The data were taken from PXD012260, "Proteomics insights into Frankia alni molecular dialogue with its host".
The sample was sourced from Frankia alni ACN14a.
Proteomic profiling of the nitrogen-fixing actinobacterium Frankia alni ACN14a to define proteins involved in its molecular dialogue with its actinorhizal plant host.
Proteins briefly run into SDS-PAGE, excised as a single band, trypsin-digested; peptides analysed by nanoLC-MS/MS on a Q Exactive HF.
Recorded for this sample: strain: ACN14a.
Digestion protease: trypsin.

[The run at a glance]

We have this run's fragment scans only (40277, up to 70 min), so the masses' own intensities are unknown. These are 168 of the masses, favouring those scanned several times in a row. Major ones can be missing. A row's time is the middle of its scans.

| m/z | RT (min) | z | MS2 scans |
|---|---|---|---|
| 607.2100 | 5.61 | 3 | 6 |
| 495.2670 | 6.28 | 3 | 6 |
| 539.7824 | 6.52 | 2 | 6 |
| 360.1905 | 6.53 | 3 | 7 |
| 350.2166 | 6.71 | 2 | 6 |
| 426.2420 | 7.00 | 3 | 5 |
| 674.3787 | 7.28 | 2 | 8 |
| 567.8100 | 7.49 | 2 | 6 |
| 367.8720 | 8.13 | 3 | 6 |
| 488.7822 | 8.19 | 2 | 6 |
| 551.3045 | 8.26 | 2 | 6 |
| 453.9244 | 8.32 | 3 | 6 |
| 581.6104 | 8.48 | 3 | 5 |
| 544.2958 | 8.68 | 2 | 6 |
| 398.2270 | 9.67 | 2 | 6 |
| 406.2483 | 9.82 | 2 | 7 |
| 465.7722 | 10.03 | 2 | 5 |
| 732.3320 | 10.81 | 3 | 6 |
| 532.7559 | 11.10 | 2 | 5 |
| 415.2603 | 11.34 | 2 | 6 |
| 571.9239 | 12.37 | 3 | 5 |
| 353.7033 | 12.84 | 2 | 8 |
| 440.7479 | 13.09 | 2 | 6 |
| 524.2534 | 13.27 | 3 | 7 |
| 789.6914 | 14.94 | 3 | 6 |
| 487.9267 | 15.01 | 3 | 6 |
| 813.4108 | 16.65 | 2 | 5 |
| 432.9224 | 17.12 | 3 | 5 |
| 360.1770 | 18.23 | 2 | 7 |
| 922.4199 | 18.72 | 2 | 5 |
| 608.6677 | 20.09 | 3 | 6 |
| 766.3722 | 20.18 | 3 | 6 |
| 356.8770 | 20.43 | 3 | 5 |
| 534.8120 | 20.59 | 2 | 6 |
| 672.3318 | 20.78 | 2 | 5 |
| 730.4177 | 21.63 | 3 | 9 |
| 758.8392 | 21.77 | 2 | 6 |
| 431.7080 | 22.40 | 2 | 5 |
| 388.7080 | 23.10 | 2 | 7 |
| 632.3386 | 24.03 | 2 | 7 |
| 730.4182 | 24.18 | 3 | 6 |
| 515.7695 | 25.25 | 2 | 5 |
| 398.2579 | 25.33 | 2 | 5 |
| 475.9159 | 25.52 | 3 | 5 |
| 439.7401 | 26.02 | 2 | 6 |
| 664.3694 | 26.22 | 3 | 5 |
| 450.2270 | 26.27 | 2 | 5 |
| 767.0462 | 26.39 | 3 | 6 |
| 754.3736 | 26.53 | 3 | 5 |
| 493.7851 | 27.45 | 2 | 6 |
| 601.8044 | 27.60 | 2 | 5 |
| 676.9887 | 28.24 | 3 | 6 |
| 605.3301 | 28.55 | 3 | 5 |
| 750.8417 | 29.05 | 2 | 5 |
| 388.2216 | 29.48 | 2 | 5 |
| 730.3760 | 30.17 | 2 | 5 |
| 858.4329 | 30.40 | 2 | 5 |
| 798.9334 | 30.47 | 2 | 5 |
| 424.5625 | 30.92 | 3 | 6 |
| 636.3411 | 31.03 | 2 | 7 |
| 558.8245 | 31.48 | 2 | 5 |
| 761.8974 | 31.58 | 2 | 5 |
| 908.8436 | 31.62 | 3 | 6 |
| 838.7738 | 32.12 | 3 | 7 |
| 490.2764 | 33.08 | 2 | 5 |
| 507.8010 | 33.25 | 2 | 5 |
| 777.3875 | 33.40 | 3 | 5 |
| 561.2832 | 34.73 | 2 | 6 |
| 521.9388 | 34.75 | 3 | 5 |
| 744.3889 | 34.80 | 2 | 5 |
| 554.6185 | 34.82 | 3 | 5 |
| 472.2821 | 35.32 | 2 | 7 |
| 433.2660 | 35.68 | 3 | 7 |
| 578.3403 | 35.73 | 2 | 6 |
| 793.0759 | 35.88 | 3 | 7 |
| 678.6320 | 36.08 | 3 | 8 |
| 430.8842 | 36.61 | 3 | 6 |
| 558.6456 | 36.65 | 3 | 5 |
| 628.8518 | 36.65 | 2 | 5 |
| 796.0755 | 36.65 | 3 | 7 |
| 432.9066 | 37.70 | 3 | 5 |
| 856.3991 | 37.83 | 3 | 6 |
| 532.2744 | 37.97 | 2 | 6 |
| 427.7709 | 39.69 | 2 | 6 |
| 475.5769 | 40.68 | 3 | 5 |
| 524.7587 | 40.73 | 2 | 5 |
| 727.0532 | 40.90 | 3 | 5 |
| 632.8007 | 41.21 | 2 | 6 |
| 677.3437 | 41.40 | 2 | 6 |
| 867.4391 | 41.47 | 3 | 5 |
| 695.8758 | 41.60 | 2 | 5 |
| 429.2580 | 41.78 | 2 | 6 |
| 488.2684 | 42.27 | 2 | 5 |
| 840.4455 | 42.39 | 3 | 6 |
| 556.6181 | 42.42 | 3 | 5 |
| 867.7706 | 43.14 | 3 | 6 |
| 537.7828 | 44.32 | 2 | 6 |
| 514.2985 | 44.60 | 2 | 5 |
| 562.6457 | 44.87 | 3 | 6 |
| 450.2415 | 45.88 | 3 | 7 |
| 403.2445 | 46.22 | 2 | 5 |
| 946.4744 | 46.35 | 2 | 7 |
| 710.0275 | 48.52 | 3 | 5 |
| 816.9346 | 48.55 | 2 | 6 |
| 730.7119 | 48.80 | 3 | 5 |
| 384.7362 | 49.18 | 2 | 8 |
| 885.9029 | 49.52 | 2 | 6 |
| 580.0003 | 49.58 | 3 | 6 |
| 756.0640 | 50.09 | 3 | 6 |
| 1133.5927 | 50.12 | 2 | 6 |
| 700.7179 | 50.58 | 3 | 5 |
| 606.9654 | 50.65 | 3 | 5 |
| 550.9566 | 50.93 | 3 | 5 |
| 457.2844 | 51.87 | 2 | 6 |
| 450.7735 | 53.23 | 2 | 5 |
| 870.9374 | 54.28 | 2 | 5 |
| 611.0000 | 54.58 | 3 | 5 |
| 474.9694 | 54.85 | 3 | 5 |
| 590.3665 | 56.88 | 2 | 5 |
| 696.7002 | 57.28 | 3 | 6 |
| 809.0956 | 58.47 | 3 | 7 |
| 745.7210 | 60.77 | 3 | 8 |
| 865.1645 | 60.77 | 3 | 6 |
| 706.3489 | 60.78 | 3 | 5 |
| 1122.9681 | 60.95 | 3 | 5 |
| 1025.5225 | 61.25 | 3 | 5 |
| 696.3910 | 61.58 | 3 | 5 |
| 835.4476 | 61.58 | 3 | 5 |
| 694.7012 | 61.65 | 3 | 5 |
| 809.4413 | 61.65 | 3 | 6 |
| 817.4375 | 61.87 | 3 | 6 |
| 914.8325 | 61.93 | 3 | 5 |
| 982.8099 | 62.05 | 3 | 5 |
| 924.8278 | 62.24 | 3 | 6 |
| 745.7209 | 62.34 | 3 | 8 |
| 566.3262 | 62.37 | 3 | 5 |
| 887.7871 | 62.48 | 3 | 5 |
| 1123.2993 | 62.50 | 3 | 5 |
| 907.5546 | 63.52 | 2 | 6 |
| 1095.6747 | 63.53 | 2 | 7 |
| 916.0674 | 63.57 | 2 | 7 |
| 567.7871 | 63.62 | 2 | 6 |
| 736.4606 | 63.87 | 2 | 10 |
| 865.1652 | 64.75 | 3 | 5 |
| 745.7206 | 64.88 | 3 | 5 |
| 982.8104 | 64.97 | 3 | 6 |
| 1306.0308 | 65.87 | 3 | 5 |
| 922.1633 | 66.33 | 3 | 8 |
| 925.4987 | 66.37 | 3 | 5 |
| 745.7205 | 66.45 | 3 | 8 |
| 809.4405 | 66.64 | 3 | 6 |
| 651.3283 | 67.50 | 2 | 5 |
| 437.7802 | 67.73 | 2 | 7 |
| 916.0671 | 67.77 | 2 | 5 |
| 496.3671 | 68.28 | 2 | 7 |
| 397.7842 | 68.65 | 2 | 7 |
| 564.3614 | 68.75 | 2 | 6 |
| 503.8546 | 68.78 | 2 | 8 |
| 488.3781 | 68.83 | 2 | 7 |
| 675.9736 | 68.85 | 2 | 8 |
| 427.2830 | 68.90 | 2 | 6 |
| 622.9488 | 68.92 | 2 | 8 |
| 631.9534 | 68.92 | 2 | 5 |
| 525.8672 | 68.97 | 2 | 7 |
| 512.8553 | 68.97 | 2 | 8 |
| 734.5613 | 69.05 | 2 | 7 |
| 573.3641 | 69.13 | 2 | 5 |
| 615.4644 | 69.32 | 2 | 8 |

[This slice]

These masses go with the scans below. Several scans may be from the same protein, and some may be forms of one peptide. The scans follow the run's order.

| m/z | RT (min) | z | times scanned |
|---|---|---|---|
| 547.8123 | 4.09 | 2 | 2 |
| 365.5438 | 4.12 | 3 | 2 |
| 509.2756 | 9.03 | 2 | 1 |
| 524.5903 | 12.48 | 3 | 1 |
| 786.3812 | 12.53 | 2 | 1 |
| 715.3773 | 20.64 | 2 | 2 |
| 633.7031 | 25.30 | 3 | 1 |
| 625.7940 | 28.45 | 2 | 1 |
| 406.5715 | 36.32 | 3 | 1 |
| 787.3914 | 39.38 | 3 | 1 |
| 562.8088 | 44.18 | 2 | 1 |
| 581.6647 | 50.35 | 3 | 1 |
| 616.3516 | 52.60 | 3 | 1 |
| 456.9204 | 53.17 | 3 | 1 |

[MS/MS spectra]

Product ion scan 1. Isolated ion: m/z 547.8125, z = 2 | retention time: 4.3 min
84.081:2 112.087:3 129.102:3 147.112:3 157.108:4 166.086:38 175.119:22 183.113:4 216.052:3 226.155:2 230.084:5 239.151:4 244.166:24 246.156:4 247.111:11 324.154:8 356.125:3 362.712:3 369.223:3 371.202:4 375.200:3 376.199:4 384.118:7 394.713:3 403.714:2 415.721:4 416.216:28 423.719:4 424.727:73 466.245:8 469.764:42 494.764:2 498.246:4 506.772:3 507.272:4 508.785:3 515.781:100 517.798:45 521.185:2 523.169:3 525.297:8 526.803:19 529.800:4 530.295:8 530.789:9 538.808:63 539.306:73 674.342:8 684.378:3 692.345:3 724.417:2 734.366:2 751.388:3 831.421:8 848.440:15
Ions assigned: y1 +R 175.119; y3 +PP 369.223; y6 +QAR 724.417; y6^2+ 362.712; b3 +VRD 371.202; y1-H2O 157.108; b2-NH3 239.151; b7-NH3^2+ 403.714; parent-H2O^2+ 538.808; imm. R-NH3 112.087; parent-H2O^2+ iso1 539.306
Rank 1: VRDQARPPR [favoured]
Protein: FHA domain-containing protein (FRAAL6749, Q0RB16), if the peptide is right

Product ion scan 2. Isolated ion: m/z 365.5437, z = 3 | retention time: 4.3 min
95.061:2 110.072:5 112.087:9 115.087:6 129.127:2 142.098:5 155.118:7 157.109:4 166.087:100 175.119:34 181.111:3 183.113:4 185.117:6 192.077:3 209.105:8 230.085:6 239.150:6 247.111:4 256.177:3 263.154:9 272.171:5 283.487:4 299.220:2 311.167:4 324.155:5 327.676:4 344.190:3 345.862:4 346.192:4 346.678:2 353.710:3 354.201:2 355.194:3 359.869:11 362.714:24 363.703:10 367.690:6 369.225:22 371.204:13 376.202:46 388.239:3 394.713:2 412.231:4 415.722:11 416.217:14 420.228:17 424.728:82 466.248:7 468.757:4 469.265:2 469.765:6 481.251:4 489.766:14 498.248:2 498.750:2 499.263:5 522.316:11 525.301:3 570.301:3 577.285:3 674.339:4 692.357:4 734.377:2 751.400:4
Ions assigned: y1 +R 175.119; y2 +P 272.171; y3 +P 369.225; y3^2+ 185.117; y6^2+ +QAR 362.714; y7^2+ +D 420.228; b2 +VR 256.177; b3 +D 371.204; b4 +Q 499.263; b5 +A 570.301; b6^2+ +R 363.703; b7^2+ +P 412.231; y1-H2O 157.109; y6-NH3^2+ 354.201; y8-NH3^2+ 489.766; b2-NH3 239.150; b4-H2O 481.251; b6-NH3^2+ 355.194; parent-NH3^3+ 359.869; imm. R-NH3 112.087
Rank 1: VRDQARPPR [secure]
Protein: FHA domain-containing protein (FRAAL6749, Q0RB16)

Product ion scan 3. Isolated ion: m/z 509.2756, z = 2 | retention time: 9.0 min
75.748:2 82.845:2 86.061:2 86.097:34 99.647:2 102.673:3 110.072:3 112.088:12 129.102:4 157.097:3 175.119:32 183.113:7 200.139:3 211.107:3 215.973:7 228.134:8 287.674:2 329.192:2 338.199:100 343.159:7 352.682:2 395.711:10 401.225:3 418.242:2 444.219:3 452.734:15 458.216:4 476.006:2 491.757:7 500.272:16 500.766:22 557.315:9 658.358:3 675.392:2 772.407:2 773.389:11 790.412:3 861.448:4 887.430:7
Ions assigned: y1 +R 175.119; y5^2+ 287.674; y6 +T 675.392; y6^2+ 338.199; y7 +D 790.412; y7^2+ 395.711; y8^2+ +N 452.734; b2 +LN 228.134; b3 +D 343.159; y3-NH3 401.225; y5-NH3 557.315; y6-NH3 658.358; y6-H2O^2+ 329.192; y7-H2O 772.407; y7-NH3 773.389; y8-NH3 887.430; y8-NH3^2+ 444.219; b2-NH3 211.107; a2 200.139; parent-H2O^2+ 500.272; parent-NH3^2+ 500.766; internal GV-CO 129.102; internal GV 157.097; imm. L/I 86.097; imm. R-NH3 112.088
Rank 1: LNDTGVSRR [secure]
Protein: FHA domain-containing protein (FRAAL6749, Q0RB16)

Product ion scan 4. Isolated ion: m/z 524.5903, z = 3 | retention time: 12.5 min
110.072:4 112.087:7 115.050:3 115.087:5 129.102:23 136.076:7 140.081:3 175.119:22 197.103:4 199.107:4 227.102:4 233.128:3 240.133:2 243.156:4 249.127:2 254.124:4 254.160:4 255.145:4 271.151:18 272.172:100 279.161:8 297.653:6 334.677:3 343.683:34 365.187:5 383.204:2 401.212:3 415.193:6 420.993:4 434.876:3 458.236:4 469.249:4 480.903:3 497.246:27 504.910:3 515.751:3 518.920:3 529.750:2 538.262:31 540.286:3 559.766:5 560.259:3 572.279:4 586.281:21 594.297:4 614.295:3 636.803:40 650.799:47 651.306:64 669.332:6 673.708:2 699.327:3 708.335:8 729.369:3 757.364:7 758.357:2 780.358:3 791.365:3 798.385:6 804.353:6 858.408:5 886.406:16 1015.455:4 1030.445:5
Ions assigned: y1 +R 175.119; y2 +P 272.172; y3 +E 401.212; y4^2+ +R 279.161; y5^2+ +E 343.683; y8^2+ +PYE 538.262; y10^2+ +PE 651.306; b2 +GG 115.050; b3 +R 271.151; b5 +PE 497.246; b5^2+ 249.127; b6 +P 594.297; b6^2+ 297.653; b7 +Y 757.364; b8 +E 886.406; b9 +E 1015.455; b10^2+ +R 586.281; b11^2+ +E 650.799; b12^2+ +P 699.327; y2-H2O 254.160; y2-NH3 255.145; y3-H2O 383.204; y4-NH3 540.286; y5-NH3 669.332; y5-H2O^2+ 334.677; y8-NH3^2+ 529.750; b3-NH3 254.124; a3 243.156; a5 469.249; a7 729.369; a8 858.408; parent-NH3^3+ 518.920; internal PE-CO 199.107; internal PE 227.102; internal EER 415.193; internal PYEERE 804.353; imm. R-NH3 112.087; imm. Y 136.076
Rank 1: GGRPEPYEEREPR [secure]
Protein: FHA domain-containing protein (FRAAL6749, Q0RB16)

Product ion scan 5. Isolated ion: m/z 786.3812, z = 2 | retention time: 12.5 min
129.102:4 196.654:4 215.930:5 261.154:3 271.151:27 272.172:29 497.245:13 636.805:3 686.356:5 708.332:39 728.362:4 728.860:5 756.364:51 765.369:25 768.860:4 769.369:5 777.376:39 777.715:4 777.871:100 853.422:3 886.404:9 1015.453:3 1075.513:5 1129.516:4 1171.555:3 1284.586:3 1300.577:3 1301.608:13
Same neutral mass as scan 4, at another charge and at about the same time. The peaks in common include that scan's b3, b5, b8, b9 and y2.
Ions assigned: y2 +PR 272.172; y5 +ERE 686.356; y8 +PYE 1075.513; y10 +PE 1301.608; b3 +GGR 271.151; b5 +PE 497.245; b8 +PYE 886.404; b9 +E 1015.453; b10 +R 1171.555; b11 +E 1300.577; y10-NH3 1284.586; parent-H2O^2+ 777.376; parent-NH3^2+ 777.871
Rank 1: GGRPEPYEEREPR [secure]
Protein: FHA domain-containing protein (FRAAL6749, Q0RB16)

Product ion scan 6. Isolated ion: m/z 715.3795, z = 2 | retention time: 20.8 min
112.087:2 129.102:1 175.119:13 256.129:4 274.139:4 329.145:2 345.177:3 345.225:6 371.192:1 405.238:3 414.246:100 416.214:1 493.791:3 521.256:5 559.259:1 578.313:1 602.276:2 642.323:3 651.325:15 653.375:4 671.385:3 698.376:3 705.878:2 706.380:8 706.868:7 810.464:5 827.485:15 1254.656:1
Ions assigned: y1 +R 175.119; y8 827.485; y8^2+ 414.246; y12^2+ 578.313; b3 +SSV 274.139; b4 +A 345.177; b5 +A 416.214; b7 +AD 602.276; y8-NH3 810.464; y8-H2O^2+ 405.238; b3-H2O 256.129; parent-H2O^2+ 705.878; internal AAAD 329.145; imm. R-NH3 112.087; parent-H2O^2+ iso1 706.380
Rank 1: SSVAAADPGVVSGRR at M+1 [probable]
Protein: FHA domain-containing protein (FRAAL6749, Q0RB16)

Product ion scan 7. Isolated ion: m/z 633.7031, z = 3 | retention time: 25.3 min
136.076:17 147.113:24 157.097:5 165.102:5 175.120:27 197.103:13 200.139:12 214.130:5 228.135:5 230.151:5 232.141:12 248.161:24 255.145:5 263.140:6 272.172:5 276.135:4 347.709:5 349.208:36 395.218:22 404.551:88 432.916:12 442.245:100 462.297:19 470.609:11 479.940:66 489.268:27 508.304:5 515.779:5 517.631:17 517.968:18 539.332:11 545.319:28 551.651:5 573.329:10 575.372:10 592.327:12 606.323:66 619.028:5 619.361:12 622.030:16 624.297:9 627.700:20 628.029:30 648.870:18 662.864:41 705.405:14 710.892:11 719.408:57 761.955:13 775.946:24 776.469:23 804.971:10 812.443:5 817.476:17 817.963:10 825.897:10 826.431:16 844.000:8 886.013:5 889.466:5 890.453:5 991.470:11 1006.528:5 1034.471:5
Ions assigned: y1 +K 147.113; y2 +T 248.161; y3 +T 349.208; y4 +I 462.297; y5 +L 575.372; b2 +GR 214.130; b10^2+ 489.268; b12^2+ +PH 606.323; b13^2+ +L 662.864; b14^2+ +L 719.408; b15^2+ +I 775.946; y2-H2O 230.151; b2-NH3 197.103; b14-NH3^2+ 710.892; b16-H2O^2+ 817.476; b16-NH3^2+ 817.963; parent-H2O^3+ 627.700; parent-NH3^3+ 628.029
Rank 1: GRPRPSAPGTPHLLITTK [probable]
Protein: FHA domain-containing protein (FRAAL6749, Q0RB16)

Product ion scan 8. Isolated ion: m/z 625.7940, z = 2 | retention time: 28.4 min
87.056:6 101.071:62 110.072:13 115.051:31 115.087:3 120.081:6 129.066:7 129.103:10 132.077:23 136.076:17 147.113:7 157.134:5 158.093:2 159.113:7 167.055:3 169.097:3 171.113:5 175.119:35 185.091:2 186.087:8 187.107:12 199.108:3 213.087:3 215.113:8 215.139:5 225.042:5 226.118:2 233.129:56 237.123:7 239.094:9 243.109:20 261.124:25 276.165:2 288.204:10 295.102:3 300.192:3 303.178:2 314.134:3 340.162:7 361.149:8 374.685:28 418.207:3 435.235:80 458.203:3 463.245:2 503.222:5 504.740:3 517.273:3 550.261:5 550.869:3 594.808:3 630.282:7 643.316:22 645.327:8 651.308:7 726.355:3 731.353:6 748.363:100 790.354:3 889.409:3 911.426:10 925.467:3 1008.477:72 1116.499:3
Ions assigned: y1 +R 175.119; y3 +PY 435.235; y4 +D 550.261; y5 +T 651.308; y6 +P 748.363; y6^2+ 374.685; y7 +Y 911.426; y8 +P 1008.477; y8^2+ 504.740; b2 +GG 115.051; b3 +Q 243.109; b4 +P 340.162; b5 +Y 503.222; y1-NH3 158.093; y3-NH3 418.207; a2 87.056; a3 215.113; internal PT-CO 171.113; internal DP-CO 185.091; internal GQ 186.087; internal PT 199.108; internal DP 213.087; internal QP 226.118; internal PY-CO 233.129; internal PY 261.124; internal PTD 314.134; imm. Q 101.071; imm. Y 136.076
Rank 1: GGQPYPTDPYR [secure]
Protein: FHA domain-containing protein (FRAAL6749, Q0RB16)

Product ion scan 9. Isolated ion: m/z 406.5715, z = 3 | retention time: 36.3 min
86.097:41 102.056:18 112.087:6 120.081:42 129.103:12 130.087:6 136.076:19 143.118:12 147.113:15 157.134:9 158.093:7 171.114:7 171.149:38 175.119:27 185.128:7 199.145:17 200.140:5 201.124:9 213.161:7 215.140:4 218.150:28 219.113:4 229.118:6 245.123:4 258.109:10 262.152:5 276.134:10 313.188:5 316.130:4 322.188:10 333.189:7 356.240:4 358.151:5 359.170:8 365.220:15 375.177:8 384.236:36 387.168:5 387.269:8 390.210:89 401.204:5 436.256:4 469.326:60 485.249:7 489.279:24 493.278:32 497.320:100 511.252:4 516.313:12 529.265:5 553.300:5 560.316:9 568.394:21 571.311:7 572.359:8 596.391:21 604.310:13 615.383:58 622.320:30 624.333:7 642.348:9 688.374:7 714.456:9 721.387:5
Ions assigned: y1 +K 147.113; y2 +A 218.150; y3 +F 365.220; y4 +A 436.256; y5 +G 493.278; y6 +E 622.320; y7 +V 721.387; b4 384.236; b5 +L 497.320; b6 +V 596.391; y1-H2O 129.103; y1-NH3 130.087; y2-H2O 200.140; y2-NH3 201.124; y6-H2O 604.310; a4 356.240; a5 469.326; a6 568.394; internal EGA 258.109; internal GAF 276.134; imm. L/I 86.097; imm. E 102.056; imm. R-NH3 112.087; imm. F 120.081
Rank 1: RLGGLVEGAFAK [secure]
Protein: FHA domain-containing protein (FRAAL6749, Q0RB16)
Probable second peptide in the scan: VVVELVR (2+, m/z 407.26): y1 175.119; b2 199.145; y3 387.269; y4 516.313; y5 615.383; y6 714.456

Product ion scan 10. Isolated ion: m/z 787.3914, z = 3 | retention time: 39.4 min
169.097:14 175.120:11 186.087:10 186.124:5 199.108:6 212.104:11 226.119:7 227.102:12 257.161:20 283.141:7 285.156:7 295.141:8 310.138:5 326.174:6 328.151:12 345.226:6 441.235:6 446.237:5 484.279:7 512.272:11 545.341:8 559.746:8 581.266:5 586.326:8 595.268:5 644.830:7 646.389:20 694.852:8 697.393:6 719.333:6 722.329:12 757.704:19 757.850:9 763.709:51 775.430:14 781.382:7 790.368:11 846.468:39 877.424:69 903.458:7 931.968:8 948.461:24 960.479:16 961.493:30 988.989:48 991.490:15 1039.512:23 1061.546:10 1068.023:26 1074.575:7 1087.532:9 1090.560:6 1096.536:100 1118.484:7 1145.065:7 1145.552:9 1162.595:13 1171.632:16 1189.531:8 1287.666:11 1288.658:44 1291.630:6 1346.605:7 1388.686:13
Ions assigned: y1 +R 175.120; y3 +IG 345.226; y5 +TV 545.341; y6 +T 646.389; y7 +E 775.430; y8 +A 846.468; y9 +D 961.493; y10 +L 1074.575; y11 +P 1171.632; y11^2+ 586.326; y16^2+ 903.458; y17^2+ +G 931.968; y18^2+ +G 960.479; y19^2+ +G 988.989; y20^2+ +T 1039.512; y21^2+ +G 1068.023; y22^2+ +G 1096.536; y23^2+ +P 1145.065; y23^3+ 763.709; b2 +AP 169.097; b3 +G 226.119; b4 +G 283.141; b13 1189.531; b13^2+ 595.268; b16^2+ +PLD 757.850; y22-H2O^2+ 1087.532; parent-H2O^3+ 781.382; internal PGG 212.104; internal PLD 326.174
Rank 1: APGGTGGGGEREYPLDAETTVIGR [secure]
Protein: FHA domain-containing protein (FRAAL6749, Q0RB16)
Probable second peptide in the scan: GKPETLAPMTPFER (2+, m/z 787.41): b2 186.124; b7 697.393; y7 877.424; y8 948.461; y9 1061.546; y10 1162.595; y11 1291.630; y12 1388.686

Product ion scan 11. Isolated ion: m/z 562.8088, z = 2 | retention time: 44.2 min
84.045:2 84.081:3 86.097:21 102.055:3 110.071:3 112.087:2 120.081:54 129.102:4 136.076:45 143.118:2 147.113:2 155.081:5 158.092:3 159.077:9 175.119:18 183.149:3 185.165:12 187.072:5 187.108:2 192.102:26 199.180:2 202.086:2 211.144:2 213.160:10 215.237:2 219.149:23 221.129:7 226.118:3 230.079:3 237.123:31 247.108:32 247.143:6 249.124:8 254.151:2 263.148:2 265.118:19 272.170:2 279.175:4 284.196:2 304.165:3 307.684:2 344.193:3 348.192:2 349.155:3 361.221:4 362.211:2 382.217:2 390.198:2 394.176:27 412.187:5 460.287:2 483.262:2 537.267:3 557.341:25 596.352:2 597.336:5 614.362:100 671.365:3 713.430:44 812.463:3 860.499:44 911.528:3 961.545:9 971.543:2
Ions assigned: y1 +R 175.119; y3 +SV 361.221; y4 +V 460.287; y5 +P 557.341; y5^2+ 279.175; y6 +G 614.362; y6^2+ 307.684; y7 +V 713.430; y8 +F 860.499; y9 +T 961.545; b2 +YT 265.118; b3 +F 412.187; y1-NH3 158.092; y3-NH3 344.193; y6-H2O 596.352; y6-NH3 597.336; b2-H2O 247.108; b3-H2O 394.176; a2 237.123; internal GP 155.081; internal VS 187.108; internal FV-CO 219.149; internal TF-CO 221.129; internal FV 247.143; internal TF 249.124; internal VGP 254.151; internal FVG 304.165; internal TFV 348.192; imm. R-NH3 112.087; imm. F 120.081; imm. Y 136.076
Rank 1: YTFVGPVSVR [secure]
Protein: FHA domain-containing protein (FRAAL6749, Q0RB16)

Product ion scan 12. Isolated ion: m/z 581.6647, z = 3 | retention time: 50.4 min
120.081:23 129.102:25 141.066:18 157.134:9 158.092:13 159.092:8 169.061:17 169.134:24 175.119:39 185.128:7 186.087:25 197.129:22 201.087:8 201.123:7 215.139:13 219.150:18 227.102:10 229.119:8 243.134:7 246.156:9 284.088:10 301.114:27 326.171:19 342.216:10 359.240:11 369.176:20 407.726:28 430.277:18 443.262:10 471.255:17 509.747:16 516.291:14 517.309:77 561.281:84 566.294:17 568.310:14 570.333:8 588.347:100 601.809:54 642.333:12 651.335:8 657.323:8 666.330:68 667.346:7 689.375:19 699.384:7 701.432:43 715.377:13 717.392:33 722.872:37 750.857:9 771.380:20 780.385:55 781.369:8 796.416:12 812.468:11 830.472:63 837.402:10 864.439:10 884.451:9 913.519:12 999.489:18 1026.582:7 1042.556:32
Ions assigned: y1 +R 175.119; y2 +A 246.156; y3 +L 359.240; y4 +A 430.277; y5 +S 517.309; y7 +IA 701.432; y8 +E 830.472; b6 588.347; b7 +E 717.392; b8^2+ +P 407.726; b9 +V 913.519; b10 +E 1042.556; y1-NH3 158.092; y3-NH3 342.216; y8-H2O 812.468; b7-H2O 699.384; a2 219.150; internal IA-CO 157.134; internal PV-CO 169.134; internal IA 185.128; internal PV 197.129; internal VE-CO 201.123; internal EI-CO 215.139; internal EP 227.102; internal VE 229.119; internal EI 243.134; internal VEP 326.171; imm. F 120.081
Rank 1: VFKGGVEPVEIASALAR [secure]
Protein: FHA domain-containing protein (FRAAL6749, Q0RB16)

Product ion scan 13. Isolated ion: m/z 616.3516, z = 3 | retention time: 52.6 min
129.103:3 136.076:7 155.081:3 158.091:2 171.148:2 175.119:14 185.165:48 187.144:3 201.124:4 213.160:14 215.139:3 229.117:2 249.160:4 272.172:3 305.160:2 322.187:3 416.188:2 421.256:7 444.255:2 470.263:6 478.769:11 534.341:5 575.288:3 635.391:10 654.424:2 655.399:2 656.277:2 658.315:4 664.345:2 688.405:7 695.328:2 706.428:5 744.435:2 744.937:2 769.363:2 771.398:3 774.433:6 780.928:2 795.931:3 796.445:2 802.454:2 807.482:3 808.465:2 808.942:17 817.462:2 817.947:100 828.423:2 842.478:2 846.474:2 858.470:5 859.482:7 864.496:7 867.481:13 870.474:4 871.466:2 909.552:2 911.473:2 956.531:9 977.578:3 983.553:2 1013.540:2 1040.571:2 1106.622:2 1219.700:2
Ions assigned: y1 +R 175.119; y2 +F 322.187; y3 +V 421.256; y4 +I 534.341; y5 +T 635.391; y6 +A 706.428; y7 +T 807.482; y8 +G 864.496; y9 +L 977.578; y10 +E 1106.622; y11 +I 1219.700; y12^2+ +R 688.405; y14^2+ +GD 774.433; y15^2+ +S 817.947; y16^2+ +V 867.481; b2 +LV 213.160; b8 870.474; b9 +L 983.553; b10 +G 1040.571; y1-NH3 158.091; y2-NH3 305.160; y8-H2O 846.474; y15-H2O^2+ 808.942; y16-H2O^2+ 858.470; a2 185.165; a8 842.478; internal TI-CO 187.144; internal TI 215.139; internal SGDR 416.188
Rank 1: LVSGDRIELGTATIVFR [secure]
Protein: FHA domain-containing protein (FRAAL6749, Q0RB16)

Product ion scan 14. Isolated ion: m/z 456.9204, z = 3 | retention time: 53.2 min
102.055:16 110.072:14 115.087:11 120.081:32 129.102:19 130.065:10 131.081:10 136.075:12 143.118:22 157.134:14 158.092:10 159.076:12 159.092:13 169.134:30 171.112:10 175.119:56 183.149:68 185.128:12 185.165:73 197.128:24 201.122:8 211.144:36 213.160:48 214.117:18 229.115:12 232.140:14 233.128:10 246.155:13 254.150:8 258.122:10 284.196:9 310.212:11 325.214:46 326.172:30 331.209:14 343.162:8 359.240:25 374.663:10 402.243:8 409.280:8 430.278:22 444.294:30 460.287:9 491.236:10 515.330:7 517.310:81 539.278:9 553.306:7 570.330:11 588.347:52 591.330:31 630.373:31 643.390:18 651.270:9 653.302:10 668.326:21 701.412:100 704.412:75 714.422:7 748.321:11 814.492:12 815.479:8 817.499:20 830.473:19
Compared with scan 12, the neutral mass is about 374.23 Da lighter. Shared peaks include that scan's y1, y2, y3, y4, y5 and y8. Shifted by that mass: scan 12's b6 to 214.117 (b3 here), b7 to 343.162 (b4 here), b9 to 539.278 (b6 here), b10 to 668.326 (b7 here).
Ions assigned: y1 +R 175.119; y2 +A 246.155; y3 +L 359.240; y4 +A 430.278; y5 +S 517.310; y6 +A 588.347; y8 +EI 830.473; b3 +GGV 214.117; b4 +E 343.162; b6 +PV 539.278; b7 +E 668.326; y1-NH3 158.092; internal VEP 326.172; imm. E 102.055
Rank 1: GGVEPVEIASALAR [secure]
Protein: FHA domain-containing protein (FRAAL6749, Q0RB16)
Probable second peptide in the scan: VLAWIVGR (2+, m/z 457.28): b2 213.160; y2 232.140; b3 284.196; y3 331.209; y4 444.294; y5 630.373; y6 701.412; y7 814.492

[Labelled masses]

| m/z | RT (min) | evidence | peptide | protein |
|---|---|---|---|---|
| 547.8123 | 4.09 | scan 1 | VRDQARPPR (uncertain) | FHA domain-containing protein (Q0RB16), if the peptide is right |
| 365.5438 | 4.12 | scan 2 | VRDQARPPR | FHA domain-containing protein (Q0RB16) |
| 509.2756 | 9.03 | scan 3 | LNDTGVSRR | FHA domain-containing protein (Q0RB16) |
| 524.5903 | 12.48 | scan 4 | GGRPEPYEEREPR | FHA domain-containing protein (Q0RB16) |
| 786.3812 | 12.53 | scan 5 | GGRPEPYEEREPR | FHA domain-containing protein (Q0RB16) |
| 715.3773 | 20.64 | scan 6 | SSVAAADPGVVSGRR at M+1 | FHA domain-containing protein (Q0RB16) |
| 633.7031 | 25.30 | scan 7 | GRPRPSAPGTPHLLITTK | FHA domain-containing protein (Q0RB16) |
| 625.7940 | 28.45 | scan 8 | GGQPYPTDPYR | FHA domain-containing protein (Q0RB16) |
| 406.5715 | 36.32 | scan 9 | RLGGLVEGAFAK | FHA domain-containing protein (Q0RB16) |
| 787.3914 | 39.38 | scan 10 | APGGTGGGGEREYPLDAETTVIGR | FHA domain-containing protein (Q0RB16) |
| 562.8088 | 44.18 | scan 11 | YTFVGPVSVR | FHA domain-containing protein (Q0RB16) |
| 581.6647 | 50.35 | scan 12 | VFKGGVEPVEIASALAR | FHA domain-containing protein (Q0RB16) |
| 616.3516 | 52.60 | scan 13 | LVSGDRIELGTATIVFR | FHA domain-containing protein (Q0RB16) |
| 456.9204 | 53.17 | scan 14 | GGVEPVEIASALAR | FHA domain-containing protein (Q0RB16) |

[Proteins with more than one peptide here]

- Scans 2, 3, 4, 5, 6, 7, 8, 9, 10, 11, 12, 13 and 14: 12 peptides of FHA domain-containing protein (FRAAL6749, Q0RB16). These scans cover residues 10-38, 93-102, 118-174, 182-190, 225-241, 292-315 and 341-349 of its 465 residues. Scan 1 may belong here too.